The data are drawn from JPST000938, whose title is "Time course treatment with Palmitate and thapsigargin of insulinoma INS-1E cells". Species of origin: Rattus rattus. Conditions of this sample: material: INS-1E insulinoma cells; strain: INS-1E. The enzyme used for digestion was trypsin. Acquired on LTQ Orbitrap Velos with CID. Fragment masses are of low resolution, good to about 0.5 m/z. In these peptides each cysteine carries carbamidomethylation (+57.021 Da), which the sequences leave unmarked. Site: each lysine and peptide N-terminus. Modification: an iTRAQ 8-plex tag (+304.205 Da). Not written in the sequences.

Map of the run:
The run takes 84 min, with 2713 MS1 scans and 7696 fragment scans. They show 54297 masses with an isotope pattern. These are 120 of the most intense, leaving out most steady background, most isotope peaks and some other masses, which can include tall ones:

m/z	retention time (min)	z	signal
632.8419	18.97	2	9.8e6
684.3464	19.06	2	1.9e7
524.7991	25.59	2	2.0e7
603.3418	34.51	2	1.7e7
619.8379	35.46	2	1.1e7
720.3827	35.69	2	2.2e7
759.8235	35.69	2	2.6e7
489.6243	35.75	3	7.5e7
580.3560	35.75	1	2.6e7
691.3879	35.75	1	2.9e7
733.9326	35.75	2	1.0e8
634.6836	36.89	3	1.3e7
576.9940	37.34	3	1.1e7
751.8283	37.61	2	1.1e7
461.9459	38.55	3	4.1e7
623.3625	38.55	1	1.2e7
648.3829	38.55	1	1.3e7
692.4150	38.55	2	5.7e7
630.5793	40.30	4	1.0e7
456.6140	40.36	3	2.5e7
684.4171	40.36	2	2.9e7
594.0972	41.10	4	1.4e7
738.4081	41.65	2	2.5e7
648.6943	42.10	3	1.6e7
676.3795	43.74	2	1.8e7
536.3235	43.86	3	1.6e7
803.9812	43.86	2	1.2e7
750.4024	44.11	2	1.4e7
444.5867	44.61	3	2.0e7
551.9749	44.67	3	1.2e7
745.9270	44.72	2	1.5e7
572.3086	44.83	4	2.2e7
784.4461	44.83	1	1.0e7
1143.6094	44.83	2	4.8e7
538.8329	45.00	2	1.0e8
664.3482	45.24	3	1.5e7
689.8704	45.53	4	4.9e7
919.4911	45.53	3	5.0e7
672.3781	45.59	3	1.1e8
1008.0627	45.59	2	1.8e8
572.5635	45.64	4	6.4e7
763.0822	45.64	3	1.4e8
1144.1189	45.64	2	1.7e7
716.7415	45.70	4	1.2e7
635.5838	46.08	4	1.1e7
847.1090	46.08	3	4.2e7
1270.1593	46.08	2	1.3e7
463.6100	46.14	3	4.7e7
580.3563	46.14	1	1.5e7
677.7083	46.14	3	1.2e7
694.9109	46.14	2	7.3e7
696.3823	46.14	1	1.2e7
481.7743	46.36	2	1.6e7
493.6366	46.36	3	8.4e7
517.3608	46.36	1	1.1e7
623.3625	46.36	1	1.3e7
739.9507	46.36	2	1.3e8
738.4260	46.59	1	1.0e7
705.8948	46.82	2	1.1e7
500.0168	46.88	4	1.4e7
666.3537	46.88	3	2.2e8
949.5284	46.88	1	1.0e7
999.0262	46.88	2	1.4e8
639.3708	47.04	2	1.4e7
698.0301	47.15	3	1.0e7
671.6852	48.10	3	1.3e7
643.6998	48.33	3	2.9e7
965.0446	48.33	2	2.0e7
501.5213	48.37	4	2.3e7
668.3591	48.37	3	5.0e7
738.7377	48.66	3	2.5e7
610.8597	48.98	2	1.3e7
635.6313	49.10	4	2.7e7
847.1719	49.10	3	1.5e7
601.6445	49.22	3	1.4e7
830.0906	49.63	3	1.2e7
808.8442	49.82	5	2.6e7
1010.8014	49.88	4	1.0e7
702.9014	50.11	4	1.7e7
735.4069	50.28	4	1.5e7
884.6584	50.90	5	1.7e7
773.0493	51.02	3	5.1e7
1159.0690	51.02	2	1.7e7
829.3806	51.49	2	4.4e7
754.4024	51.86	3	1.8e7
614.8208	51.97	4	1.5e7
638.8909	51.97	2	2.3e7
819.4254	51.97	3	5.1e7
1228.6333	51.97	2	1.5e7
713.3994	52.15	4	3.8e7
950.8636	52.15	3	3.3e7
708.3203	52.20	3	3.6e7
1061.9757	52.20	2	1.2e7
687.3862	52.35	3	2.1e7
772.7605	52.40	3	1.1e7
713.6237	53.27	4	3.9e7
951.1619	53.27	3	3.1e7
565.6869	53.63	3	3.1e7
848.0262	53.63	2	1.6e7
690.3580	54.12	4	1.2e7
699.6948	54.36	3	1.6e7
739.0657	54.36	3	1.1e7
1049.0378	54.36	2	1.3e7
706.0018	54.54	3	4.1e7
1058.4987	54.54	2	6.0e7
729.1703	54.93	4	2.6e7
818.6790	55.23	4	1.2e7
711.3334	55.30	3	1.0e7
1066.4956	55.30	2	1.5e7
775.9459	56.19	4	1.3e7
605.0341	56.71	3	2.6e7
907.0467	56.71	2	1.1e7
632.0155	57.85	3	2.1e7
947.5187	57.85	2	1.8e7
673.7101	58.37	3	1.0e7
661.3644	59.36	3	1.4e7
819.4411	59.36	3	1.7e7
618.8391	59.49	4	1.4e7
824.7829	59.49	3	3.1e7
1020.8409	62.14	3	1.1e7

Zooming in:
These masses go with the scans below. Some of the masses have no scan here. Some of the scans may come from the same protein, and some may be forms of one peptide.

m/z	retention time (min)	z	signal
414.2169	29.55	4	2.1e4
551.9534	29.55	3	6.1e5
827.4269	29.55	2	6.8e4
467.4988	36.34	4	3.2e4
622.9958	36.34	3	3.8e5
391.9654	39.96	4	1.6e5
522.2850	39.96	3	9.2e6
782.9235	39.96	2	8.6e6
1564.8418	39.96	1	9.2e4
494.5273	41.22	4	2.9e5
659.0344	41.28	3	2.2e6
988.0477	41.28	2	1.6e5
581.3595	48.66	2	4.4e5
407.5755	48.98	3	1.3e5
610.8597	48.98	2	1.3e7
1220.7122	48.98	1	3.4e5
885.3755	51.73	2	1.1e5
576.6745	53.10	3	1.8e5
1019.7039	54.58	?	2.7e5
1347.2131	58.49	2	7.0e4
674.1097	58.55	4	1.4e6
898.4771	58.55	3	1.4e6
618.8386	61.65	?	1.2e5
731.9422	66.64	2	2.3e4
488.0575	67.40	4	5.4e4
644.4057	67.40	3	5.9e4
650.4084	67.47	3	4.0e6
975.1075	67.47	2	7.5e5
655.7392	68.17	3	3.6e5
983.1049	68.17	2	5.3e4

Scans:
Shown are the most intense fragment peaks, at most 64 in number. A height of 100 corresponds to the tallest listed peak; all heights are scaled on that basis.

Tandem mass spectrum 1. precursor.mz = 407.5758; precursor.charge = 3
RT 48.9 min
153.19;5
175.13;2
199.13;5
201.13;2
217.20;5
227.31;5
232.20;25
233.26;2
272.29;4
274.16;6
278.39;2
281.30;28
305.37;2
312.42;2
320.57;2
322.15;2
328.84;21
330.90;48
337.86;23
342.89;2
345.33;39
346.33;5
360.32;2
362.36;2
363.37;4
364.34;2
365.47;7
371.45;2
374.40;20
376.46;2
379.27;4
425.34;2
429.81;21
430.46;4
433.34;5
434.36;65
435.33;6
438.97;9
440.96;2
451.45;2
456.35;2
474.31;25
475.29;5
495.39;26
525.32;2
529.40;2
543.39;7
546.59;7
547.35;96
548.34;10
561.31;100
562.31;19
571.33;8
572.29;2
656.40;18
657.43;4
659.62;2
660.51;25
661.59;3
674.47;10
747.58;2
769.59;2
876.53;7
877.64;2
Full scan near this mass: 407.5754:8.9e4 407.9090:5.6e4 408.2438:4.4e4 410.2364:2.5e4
Proposed peptides:
1. EILSELGR - 99%
Fragment assignments:
- 232.20: y2
- 281.30: y5^2
- 328.84: y6-H2O^2
- 330.90: b3^2
- 337.86: y6^2
- 345.33: y3
- 374.40: b4^2
- 429.81: b5-H2O^2
- 434.36: b1
- 435.33: b1 iso1
- 438.97: b5^2
- 474.31: y4
- 475.29: y4 iso1
- 495.39: b6^2
- 529.40: b2-H2O
- 543.39: y5-H2O
- 547.35: b2
- 548.34: b2 iso1
- 561.31: y5
- 562.31: y5 iso1
- 656.40: y6-H2O
- 660.51: b3
- 661.59: b3 iso1
- 674.47: y6
- 876.53: b5
- 877.64: b5 iso1

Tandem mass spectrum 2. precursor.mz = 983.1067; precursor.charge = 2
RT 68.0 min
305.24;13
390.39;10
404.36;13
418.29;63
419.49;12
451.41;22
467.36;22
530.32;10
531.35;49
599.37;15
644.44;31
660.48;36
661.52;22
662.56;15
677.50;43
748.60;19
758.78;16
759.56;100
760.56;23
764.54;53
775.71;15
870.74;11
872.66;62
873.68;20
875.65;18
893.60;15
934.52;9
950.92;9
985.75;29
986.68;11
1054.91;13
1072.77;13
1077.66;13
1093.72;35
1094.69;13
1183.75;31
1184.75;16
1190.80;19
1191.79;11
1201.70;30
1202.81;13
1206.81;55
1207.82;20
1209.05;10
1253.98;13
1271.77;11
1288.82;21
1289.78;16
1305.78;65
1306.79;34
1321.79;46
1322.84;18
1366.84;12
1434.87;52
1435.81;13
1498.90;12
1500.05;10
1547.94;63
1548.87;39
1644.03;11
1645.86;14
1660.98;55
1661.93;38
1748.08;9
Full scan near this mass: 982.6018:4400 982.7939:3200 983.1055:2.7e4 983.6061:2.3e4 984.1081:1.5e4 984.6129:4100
Proposed peptides:
1. IILDLISESP[+15.9949]IK - 75%
Fragment assignments:
- 390.39: a1
- 418.29: b1
- 451.41: y1
- 531.35: b2
- 644.44: b3
- 660.48: y3-NH3
- 677.50: y3
- 759.56: b4
- 760.56: b4 iso1
- 764.54: y4
- 872.66: b5
- 873.68: b5 iso1
- 875.65: y5-H2O
- 893.60: y5
- 985.75: b6
- 986.68: b6 iso1
- 1072.77: b7
- 1093.72: y7
- 1094.69: y7 iso1
- 1183.75: b8-H2O
- 1184.75: b8-H2O iso1
- 1201.70: b8
- 1202.81: b8 iso1
- 1206.81: y8
- 1207.82: y8 iso1
- 1288.82: b9
- 1289.78: b9 iso1
- 1321.79: y9
- 1322.84: y9 iso1
- 1434.87: y10
- 1435.81: y10 iso1
- 1547.94: y11
- 1548.87: y11 iso1

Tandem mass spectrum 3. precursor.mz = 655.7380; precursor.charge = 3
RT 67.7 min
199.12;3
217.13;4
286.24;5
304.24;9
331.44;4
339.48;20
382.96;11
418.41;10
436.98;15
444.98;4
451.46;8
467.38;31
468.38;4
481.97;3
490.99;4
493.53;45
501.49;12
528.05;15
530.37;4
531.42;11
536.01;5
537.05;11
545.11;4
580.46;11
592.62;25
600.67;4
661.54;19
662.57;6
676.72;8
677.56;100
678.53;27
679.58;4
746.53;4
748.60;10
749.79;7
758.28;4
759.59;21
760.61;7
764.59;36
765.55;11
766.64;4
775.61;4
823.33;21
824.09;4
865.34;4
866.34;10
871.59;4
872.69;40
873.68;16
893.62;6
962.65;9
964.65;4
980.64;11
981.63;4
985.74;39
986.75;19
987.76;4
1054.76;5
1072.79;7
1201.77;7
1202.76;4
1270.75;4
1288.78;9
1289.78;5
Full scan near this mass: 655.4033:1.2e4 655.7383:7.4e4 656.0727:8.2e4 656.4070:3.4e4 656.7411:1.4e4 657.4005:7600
Proposed peptides:
1. IILDLISESP[+15.9949]IK - 65%
Fragment assignments:
- 339.48: y3^2
- 382.96: y4^2
- 418.41: b1
- 436.98: b5^2
- 451.46: y1
- 481.97: y6-H2O^2
- 490.99: y6^2
- 493.53: b6^2
- 528.05: b7-H2O^2
- 531.42: b2
- 537.05: b7^2
- 592.62: b8-H2O^2
- 661.54: y9^2
- 677.56: y3
- 678.53: y3 iso1
- 746.53: y4-H2O
- 758.28: b11^2
- 759.59: b4
- 760.61: b4 iso1
- 764.59: y4
- 765.55: y4 iso1
- 872.69: b5
- 873.68: b5 iso1
- 893.62: y5
- 962.65: y6-H2O
- 980.64: y6
- 981.63: y6 iso1
- 985.74: b6
- 986.75: b6 iso1
- 1054.76: b7-H2O
- 1072.79: b7
- 1201.77: b8
- 1202.76: b8 iso1
- 1288.78: b9
- 1289.78: b9 iso1

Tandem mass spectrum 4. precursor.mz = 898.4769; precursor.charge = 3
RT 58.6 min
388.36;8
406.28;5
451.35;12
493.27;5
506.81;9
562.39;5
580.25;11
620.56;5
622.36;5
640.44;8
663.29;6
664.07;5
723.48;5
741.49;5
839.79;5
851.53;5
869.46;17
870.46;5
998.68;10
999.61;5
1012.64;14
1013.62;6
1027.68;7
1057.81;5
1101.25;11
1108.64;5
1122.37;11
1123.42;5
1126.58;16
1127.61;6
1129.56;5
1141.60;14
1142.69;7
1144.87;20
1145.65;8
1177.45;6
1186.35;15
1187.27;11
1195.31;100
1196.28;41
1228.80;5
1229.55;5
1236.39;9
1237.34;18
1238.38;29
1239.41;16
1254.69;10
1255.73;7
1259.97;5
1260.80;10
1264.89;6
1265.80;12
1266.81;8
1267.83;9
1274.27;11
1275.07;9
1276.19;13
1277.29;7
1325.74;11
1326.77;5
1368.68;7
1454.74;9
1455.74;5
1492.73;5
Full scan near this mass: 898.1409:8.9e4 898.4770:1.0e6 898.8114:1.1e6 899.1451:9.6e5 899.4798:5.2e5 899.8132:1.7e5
Proposed peptides:
1. TSFTQEQIEALEKEFER - 99%
Fragment assignments:
- 406.28: b1
- 451.35: y3
- 493.27: b2
- 506.81: y5^2
- 580.25: y4
- 620.56: b8^2
- 622.36: b3-H2O
- 640.44: b3
- 663.29: y8^2
- 723.48: b4-H2O
- 741.49: b4
- 851.53: b5-H2O
- 869.46: b5
- 870.46: b5 iso1
- 1012.64: y5
- 1013.62: y5 iso1
- 1027.68: y14^2
- 1057.81: b13^2
- 1101.25: y15^2
- 1108.64: b7-H2O
- 1122.37: b14^2
- 1126.58: b7
- 1127.61: b7 iso1
- 1141.60: y6
- 1142.69: y6 iso1
- 1144.87: y16^2
- 1195.31: b15^2
- 1254.69: y7
- 1255.73: y7 iso1
- 1325.74: y8
- 1326.77: y8 iso1
- 1368.68: b9
- 1454.74: y9
- 1455.74: y9 iso1

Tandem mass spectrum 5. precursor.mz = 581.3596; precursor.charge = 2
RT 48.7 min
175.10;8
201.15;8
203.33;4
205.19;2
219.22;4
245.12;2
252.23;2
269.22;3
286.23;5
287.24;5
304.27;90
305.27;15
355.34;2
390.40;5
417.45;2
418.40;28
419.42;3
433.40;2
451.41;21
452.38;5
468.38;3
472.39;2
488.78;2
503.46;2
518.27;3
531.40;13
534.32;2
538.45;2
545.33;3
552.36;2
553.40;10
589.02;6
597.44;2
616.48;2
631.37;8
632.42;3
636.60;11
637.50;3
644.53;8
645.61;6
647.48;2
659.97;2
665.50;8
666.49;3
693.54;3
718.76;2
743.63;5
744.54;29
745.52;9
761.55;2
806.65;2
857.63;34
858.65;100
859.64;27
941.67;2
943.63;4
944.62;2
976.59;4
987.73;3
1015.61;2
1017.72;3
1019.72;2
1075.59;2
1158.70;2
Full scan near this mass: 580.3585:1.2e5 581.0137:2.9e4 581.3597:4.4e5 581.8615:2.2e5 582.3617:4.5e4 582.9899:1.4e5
Proposed peptides:
1. ILLVDER - 85%
Fragment assignments:
- 175.10: y1
- 286.23: y2-H2O
- 287.24: y2-NH3
- 304.27: y2
- 390.40: a1
- 418.40: b1
- 503.46: a2
- 518.27: y4
- 531.40: b2
- 631.37: y5
- 632.42: y5 iso1
- 644.53: b3
- 743.63: b4
- 744.54: y6
- 745.52: y6 iso1
- 858.65: b5
- 859.64: b5 iso1
- 987.73: b6

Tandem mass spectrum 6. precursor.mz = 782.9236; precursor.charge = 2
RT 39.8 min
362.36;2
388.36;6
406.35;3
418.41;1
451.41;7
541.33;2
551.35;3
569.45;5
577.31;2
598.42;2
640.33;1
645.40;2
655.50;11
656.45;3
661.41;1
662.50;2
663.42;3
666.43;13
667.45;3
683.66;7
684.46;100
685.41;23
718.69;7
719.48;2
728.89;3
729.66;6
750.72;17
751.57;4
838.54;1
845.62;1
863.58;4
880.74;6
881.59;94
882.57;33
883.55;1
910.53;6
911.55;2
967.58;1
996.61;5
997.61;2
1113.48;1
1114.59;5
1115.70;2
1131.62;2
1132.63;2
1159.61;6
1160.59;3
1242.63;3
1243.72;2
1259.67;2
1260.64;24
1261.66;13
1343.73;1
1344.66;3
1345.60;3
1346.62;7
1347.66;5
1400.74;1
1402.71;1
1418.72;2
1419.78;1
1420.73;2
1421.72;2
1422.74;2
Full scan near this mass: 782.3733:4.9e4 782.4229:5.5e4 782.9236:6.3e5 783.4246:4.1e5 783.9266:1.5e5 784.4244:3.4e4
Proposed peptides:
1. TYDPEGFK - 99%
Fragment assignments:
- 406.35: b1
- 451.41: y1
- 541.33: a2
- 551.35: b2-H2O
- 569.45: b2
- 598.42: y2
- 655.50: y3
- 666.43: b3-H2O
- 684.46: b3
- 685.41: b3 iso1
- 863.58: y5-H2O
- 881.59: y5
- 882.57: y5 iso1
- 910.53: b5
- 911.55: b5 iso1
- 967.58: b6
- 996.61: y6
- 997.61: y6 iso1
- 1114.59: b7
- 1115.70: b7 iso1
- 1159.61: y7
- 1160.59: y7 iso1

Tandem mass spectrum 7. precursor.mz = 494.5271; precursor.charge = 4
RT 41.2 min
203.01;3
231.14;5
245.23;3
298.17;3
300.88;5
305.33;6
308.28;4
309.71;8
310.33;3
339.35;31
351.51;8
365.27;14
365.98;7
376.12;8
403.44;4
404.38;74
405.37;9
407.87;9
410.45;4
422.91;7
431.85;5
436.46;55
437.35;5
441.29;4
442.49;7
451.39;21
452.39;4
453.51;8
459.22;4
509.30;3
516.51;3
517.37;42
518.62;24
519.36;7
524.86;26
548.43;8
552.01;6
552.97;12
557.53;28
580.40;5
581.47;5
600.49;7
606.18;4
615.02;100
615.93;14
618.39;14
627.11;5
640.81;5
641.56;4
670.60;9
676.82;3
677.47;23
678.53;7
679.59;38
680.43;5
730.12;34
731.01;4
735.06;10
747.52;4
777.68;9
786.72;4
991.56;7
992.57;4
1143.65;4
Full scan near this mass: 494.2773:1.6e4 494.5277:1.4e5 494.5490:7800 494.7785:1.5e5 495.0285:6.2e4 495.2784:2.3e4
Proposed peptides:
1. VLTEDELGHPEK - 99%
Fragment assignments:
- 339.35: y3^2
- 404.38: b1
- 405.37: b1 iso1
- 407.87: y4^2
- 436.46: y5^2
- 451.39: y1
- 452.39: y1 iso1
- 453.51: y9^3
- 517.37: b2
- 524.86: y11^3
- 548.43: y7-H2O^2
- 552.97: b7^2
- 557.53: y7^2
- 580.40: y2
- 581.47: b8^2
- 600.49: b3-H2O
- 615.02: y8^2
- 618.39: b3
- 670.60: y9-H2O^2
- 677.47: y3
- 678.53: y3 iso1
- 679.59: y9^2
- 730.12: y10^2
- 747.52: b4
- 777.68: y11-H2O^2
- 991.56: b6
- 992.57: b6 iso1
- 1143.65: b8-H2O

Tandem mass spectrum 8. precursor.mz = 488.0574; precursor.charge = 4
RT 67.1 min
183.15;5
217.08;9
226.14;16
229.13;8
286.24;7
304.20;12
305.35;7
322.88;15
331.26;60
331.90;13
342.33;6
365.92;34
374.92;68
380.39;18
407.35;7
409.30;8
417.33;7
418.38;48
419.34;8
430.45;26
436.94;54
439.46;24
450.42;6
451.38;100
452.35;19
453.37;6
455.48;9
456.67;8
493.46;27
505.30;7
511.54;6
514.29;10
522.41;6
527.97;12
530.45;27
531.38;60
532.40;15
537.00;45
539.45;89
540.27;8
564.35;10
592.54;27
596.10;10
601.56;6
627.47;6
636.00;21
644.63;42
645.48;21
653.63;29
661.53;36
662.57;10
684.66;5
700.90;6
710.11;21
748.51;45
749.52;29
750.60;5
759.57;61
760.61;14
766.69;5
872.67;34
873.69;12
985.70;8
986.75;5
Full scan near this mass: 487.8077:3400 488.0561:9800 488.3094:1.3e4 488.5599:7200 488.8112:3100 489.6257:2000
Proposed peptides:
1. IILDLISESPIK - 99%
Fragment assignments:
- 226.14: y1^2
- 331.26: y3^2
- 374.92: y4^2
- 380.39: b4^2
- 418.38: b1
- 419.34: b1 iso1
- 439.46: y5^2
- 451.38: y1
- 452.35: y1 iso1
- 493.46: b6^2
- 527.97: b7-H2O^2
- 530.45: y7-H2O^2
- 531.38: b2
- 532.40: b2 iso1
- 537.00: b7^2
- 539.45: y7^2
- 564.35: y2
- 592.54: b8-H2O^2
- 596.10: y8^2
- 601.56: b8^2
- 636.00: b9-H2O^2
- 653.63: y9^2
- 661.53: y3
- 662.57: y3 iso1
- 684.66: b10-H2O^2
- 710.11: y10^2
- 748.51: y4
- 759.57: b4
- 760.61: b4 iso1
- 766.69: y11^2
- 872.67: b5
- 873.69: b5 iso1
- 985.70: b6
- 986.75: b6 iso1

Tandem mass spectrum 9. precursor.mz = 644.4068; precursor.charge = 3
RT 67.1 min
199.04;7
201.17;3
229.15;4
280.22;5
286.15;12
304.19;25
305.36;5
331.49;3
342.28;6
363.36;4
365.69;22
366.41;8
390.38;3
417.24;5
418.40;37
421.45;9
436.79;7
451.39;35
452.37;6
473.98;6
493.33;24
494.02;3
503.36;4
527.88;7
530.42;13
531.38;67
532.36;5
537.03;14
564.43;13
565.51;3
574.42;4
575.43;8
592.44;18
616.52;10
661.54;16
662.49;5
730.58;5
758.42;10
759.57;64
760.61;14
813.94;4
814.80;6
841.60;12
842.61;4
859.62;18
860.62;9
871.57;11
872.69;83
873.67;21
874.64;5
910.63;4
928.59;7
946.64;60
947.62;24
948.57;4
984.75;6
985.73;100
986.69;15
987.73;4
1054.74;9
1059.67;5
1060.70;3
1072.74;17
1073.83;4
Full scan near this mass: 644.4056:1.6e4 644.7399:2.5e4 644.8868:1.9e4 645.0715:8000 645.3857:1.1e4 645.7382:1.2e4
Against scan 8, this peptide measures about 18.00 Da lighter. Shared peaks include scan 8's b5, b6, b6^2, b7^2, y1, y2, y3 and y3^2. Moved by the same mass, divided by the ion's charge: scan 8's y4 to 730.58, y7^2 to 530.42.
Proposed peptides:
1. IILDLISES[-18.0106]PIK - 70%
2. IILDLISE[-18.0106]SPIK - 15%
Fragment assignments, assuming the first:
- 331.49: y3^2
- 390.38: a1
- 418.40: b1
- 451.39: y1
- 452.37: y1 iso1
- 473.98: y6^2
- 493.33: b6^2
- 503.36: a2
- 527.88: b7-H2O^2
- 530.42: y7^2
- 531.38: b2
- 532.36: b2 iso1
- 537.03: b7^2
- 564.43: y2
- 565.51: y2 iso1
- 592.44: b8-H2O^2
- 616.52: a3
- 661.54: y3
- 662.49: y3 iso1
- 730.58: y4
- 759.57: b4
- 760.61: b4 iso1
- 841.60: y5-H2O
- 859.62: y5
- 860.62: y5 iso1
- 872.69: b5
- 873.67: b5 iso1
- 928.59: y6-H2O
- 946.64: y6
- 947.62: y6 iso1
- 985.73: b6
- 986.69: b6 iso1
- 1054.74: b7-H2O
- 1059.67: y7
- 1060.70: y7 iso1
- 1072.74: b7
- 1073.83: b7 iso1

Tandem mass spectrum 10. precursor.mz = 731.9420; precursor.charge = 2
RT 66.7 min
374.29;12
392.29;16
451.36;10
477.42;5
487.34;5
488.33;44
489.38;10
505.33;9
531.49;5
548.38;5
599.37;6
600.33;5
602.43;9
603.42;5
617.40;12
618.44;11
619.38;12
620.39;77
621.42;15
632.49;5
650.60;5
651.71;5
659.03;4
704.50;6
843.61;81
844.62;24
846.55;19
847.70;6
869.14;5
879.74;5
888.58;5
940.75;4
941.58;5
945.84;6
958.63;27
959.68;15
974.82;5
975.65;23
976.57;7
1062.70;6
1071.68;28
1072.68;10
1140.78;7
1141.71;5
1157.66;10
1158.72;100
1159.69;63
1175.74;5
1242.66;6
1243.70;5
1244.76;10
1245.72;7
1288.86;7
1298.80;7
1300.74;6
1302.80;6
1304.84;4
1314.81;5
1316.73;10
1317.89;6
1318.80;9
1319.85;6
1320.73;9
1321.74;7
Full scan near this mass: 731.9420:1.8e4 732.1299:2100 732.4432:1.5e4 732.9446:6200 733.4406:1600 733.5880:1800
Proposed peptides:
1. SLDLIESLLR - 99%
Fragment assignments:
- 392.29: b1
- 477.42: a2
- 487.34: b2-H2O
- 488.33: y4
- 489.38: y4 iso1
- 505.33: b2
- 599.37: y5-H2O
- 602.43: b3-H2O
- 617.40: y5
- 620.39: b3
- 621.42: b3 iso1
- 843.61: y7
- 844.62: y7 iso1
- 846.55: b5
- 847.70: b5 iso1
- 941.58: y8-NH3
- 958.63: y8
- 959.68: y8 iso1
- 975.65: b6
- 976.57: b6 iso1
- 1062.70: b7
- 1071.68: y9
- 1072.68: y9 iso1
- 1157.66: b8-H2O
- 1175.74: b8
- 1288.86: b9

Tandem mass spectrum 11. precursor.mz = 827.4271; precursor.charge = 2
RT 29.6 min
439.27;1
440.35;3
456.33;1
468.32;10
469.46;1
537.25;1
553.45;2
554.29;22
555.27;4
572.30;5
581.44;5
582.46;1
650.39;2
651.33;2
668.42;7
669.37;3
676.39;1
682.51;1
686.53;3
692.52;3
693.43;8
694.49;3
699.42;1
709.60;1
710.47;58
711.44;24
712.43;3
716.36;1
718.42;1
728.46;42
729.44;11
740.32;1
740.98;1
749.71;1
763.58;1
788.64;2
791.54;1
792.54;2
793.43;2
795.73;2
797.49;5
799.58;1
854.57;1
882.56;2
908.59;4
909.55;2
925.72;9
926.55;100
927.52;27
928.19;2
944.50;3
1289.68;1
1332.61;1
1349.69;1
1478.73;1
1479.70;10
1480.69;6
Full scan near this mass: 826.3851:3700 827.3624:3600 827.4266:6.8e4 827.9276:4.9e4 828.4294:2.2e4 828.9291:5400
Proposed peptides:
1. YIETDPANRDR - 99%
Fragment assignments:
- 440.35: a1
- 468.32: b1
- 469.46: b1 iso1
- 581.44: b2
- 582.46: b2 iso1
- 692.52: b3-H2O
- 693.43: b3-NH3
- 694.49: b3-NH3 iso1
- 710.47: b3
- 728.46: y6
- 729.44: y6 iso1
- 793.43: b4-H2O
- 908.59: b5-H2O
- 909.55: b5-H2O iso1
- 926.55: b5
- 944.50: y8
- 1479.70: b10
- 1480.69: b10 iso1

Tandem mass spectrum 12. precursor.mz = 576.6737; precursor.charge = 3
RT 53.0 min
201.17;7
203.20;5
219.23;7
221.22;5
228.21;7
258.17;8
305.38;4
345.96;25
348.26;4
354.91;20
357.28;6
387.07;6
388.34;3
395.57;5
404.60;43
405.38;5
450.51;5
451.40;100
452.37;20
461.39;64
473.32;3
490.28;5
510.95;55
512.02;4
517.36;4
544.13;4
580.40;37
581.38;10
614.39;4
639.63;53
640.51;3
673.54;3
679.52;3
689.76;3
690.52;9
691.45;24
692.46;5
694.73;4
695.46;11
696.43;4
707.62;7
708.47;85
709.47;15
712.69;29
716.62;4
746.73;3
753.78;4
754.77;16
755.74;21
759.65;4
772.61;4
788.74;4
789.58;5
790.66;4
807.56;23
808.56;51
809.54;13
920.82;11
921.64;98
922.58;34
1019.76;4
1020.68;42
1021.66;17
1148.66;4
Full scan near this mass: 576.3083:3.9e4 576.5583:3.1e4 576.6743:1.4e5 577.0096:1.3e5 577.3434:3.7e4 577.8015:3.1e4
Proposed peptides:
1. FQDLLVQEK - 99%
Fragment assignments:
- 354.91: y3^2
- 404.60: y4^2
- 451.40: y1
- 510.95: b6^2
- 517.36: y6^2
- 580.40: y2 or b2
- 639.63: b8^2
- 690.52: y3-H2O
- 691.45: y3-NH3
- 692.46: y3-NH3 iso1
- 695.46: b3
- 696.43: b3 iso1
- 708.47: y3
- 709.47: y3 iso1
- 789.58: y4-H2O
- 807.56: y4
- 808.56: b4
- 809.54: b4 iso1
- 920.82: y5
- 921.64: b5
- 922.58: b5 iso1
- 1020.68: b6
- 1021.66: b6 iso1

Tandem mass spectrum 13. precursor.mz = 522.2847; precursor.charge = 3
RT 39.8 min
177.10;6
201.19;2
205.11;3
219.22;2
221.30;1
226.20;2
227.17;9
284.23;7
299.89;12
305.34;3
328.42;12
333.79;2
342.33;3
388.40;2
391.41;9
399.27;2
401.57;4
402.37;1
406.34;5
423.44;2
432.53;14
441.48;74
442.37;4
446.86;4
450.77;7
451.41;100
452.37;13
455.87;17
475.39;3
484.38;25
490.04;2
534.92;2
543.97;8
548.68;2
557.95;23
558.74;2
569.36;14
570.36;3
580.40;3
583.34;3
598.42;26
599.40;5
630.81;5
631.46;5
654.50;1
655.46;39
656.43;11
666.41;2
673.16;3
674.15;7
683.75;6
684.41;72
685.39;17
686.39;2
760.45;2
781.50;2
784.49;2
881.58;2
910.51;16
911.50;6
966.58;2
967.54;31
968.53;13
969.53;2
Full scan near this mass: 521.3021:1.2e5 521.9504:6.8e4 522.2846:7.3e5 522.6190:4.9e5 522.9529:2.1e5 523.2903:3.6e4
Same neutral mass as scan 6, in a different charge state and at about the same time. Recurring here: that scan's b2, b3, b5, b6, y1, y2, y3 and y5.
Proposed peptides:
1. TYDPEGFK - 99%
Fragment assignments:
- 299.89: y2^2
- 328.42: y3^2
- 391.41: b4^2
- 406.34: b1
- 432.53: y5-H2O^2
- 441.48: y5^2
- 446.86: b5-H2O^2
- 451.41: y1
- 452.37: y1 iso1
- 455.87: b5^2
- 475.39: b6-H2O^2
- 484.38: b6^2
- 557.95: b7^2
- 569.36: b2
- 570.36: b2 iso1
- 598.42: y2
- 599.40: y2 iso1
- 655.46: y3
- 666.41: b3-H2O
- 684.41: b3
- 685.39: b3 iso1
- 781.50: b4
- 784.49: y4
- 881.58: y5
- 910.51: b5
- 911.50: b5 iso1
- 967.54: b6
- 968.53: b6 iso1

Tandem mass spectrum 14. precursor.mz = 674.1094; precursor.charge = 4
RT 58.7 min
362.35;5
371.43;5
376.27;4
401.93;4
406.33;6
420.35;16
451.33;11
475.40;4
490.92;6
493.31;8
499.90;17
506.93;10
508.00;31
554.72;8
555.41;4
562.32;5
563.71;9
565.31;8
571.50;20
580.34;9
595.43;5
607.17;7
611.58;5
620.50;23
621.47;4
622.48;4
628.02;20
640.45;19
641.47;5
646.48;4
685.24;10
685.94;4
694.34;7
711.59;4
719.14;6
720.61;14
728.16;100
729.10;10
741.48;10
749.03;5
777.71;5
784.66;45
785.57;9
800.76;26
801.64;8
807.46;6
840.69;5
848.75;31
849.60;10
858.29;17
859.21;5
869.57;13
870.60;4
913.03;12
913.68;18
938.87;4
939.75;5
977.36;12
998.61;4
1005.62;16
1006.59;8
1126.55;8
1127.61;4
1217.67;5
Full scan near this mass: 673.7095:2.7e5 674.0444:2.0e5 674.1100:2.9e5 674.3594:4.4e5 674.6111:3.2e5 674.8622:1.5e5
Same neutral mass as scan 4, at another charge and at about the same time. The peaks in common include scan 4's b3, b4, b5, b7, b8^2, y3, y4 and y5^2.
Proposed peptides:
1. TSFTQEQIEALEKEFER - 99%
Fragment assignments:
- 406.33: b1
- 451.33: y3
- 475.40: b2-H2O
- 493.31: b2
- 506.93: y5^2
- 562.32: y4-H2O
- 571.50: y6^2
- 580.34: y4
- 611.58: b8-H2O^2
- 620.50: b8^2
- 628.02: y7^2
- 640.45: b3
- 641.47: b3 iso1
- 685.24: b9^2
- 711.59: b10-H2O^2
- 720.61: b10^2
- 728.16: y9^2
- 741.48: b4
- 784.66: y10^2
- 848.75: y11^2
- 869.57: b5
- 870.60: b5 iso1
- 913.03: y12^2
- 977.36: y13^2
- 998.61: b6
- 1126.55: b7
- 1127.61: b7 iso1

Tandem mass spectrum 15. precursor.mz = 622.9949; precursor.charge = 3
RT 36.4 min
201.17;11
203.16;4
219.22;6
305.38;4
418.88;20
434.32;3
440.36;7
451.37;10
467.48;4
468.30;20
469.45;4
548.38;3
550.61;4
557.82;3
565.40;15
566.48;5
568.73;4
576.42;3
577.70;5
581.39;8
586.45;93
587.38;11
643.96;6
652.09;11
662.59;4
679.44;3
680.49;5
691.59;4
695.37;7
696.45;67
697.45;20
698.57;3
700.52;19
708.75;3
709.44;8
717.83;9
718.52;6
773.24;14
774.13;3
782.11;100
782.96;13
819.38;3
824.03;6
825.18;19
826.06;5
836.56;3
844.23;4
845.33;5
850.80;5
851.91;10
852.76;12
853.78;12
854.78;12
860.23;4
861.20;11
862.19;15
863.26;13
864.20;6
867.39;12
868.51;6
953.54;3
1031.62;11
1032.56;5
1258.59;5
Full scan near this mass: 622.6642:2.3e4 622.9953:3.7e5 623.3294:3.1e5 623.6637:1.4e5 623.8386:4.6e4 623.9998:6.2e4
Proposed peptides:
1. YLDGYDRDNK - 99%
Fragment assignments:
- 418.88: y4^2
- 434.32: y1-NH3
- 440.36: a1
- 451.37: y1
- 468.30: b1
- 469.45: b1 iso1
- 548.38: y2-NH3
- 557.82: y6^2
- 565.40: y2
- 566.48: y2 iso1
- 581.39: b2
- 586.45: y7^2
- 643.96: y8^2
- 652.09: b8^2
- 680.49: y3
- 696.45: b3
- 697.45: b3 iso1
- 700.52: y9^2
- 836.56: y4
- 1031.62: b6
- 1032.56: b6 iso1

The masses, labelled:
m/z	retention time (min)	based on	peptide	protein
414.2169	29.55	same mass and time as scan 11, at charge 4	YIETDPANRDR	Gsn
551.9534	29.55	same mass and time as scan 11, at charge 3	YIETDPANRDR	Gsn
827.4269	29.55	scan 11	YIETDPANRDR	Gsn
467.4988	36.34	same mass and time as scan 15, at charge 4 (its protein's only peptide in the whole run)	YLDGYDRDNK	Anp32a (rests on one peptide)
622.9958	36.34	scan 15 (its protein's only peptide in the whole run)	YLDGYDRDNK	Anp32a (rests on one peptide)
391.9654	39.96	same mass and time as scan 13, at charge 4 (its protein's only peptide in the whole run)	TYDPEGFK	Nudt11 (rests on one peptide)
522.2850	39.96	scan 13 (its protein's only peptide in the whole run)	TYDPEGFK	Nudt11 (rests on one peptide)
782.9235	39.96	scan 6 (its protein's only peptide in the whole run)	TYDPEGFK	Nudt11 (rests on one peptide)
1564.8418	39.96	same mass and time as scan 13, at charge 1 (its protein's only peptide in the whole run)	TYDPEGFK	Nudt11 (rests on one peptide)
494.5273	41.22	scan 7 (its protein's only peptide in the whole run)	VLTEDELGHPEK	Fdps (rests on one peptide)
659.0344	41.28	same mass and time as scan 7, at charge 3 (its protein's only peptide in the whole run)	VLTEDELGHPEK	Fdps (rests on one peptide)
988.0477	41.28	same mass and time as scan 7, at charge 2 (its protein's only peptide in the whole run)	VLTEDELGHPEK	Fdps (rests on one peptide)
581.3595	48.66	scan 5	ILLVDER	Cnot1
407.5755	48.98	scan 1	EILSELGR	Gcn1
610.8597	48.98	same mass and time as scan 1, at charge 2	EILSELGR	Gcn1
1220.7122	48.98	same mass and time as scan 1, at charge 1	EILSELGR	Gcn1
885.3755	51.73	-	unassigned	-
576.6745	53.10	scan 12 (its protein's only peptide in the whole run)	FQDLLVQEK	Chek2 (rests on one peptide)
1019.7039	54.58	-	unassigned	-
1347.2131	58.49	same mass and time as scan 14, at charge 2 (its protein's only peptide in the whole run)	TSFTQEQIEALEKEFER	Pax6 (rests on one peptide)
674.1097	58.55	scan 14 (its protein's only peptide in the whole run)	TSFTQEQIEALEKEFER	Pax6 (rests on one peptide)
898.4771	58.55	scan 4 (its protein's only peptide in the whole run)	TSFTQEQIEALEKEFER	Pax6 (rests on one peptide)
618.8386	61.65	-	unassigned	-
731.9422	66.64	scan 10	SLDLIESLLR	Cnot1
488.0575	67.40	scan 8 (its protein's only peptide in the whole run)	IILDLISESPIK	Hnrnpk (rests on one peptide)
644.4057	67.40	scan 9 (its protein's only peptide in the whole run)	IILDLISES[-18.0106]PIK (site uncertain)	Hnrnpk (rests on one peptide)
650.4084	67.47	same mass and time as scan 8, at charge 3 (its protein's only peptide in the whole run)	IILDLISESPIK	Hnrnpk (rests on one peptide)
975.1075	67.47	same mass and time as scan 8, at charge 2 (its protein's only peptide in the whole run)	IILDLISESPIK	Hnrnpk (rests on one peptide)
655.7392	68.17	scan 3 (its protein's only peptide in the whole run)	IILDLISESP[+15.9949]IK (uncertain)	Hnrnpk, if the peptide is right (rests on one peptide)
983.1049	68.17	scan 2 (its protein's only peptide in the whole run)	IILDLISESP[+15.9949]IK (uncertain)	Hnrnpk, if the peptide is right (rests on one peptide)

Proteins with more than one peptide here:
- Scans 5 and 10: 2 peptides of CCR4-NOT transcription complex, subunit 1 (Cnot1, G3V7M0, Rattus norvegicus). These scans cover residues 450-459 and 1768-1774 of its 2376 residues.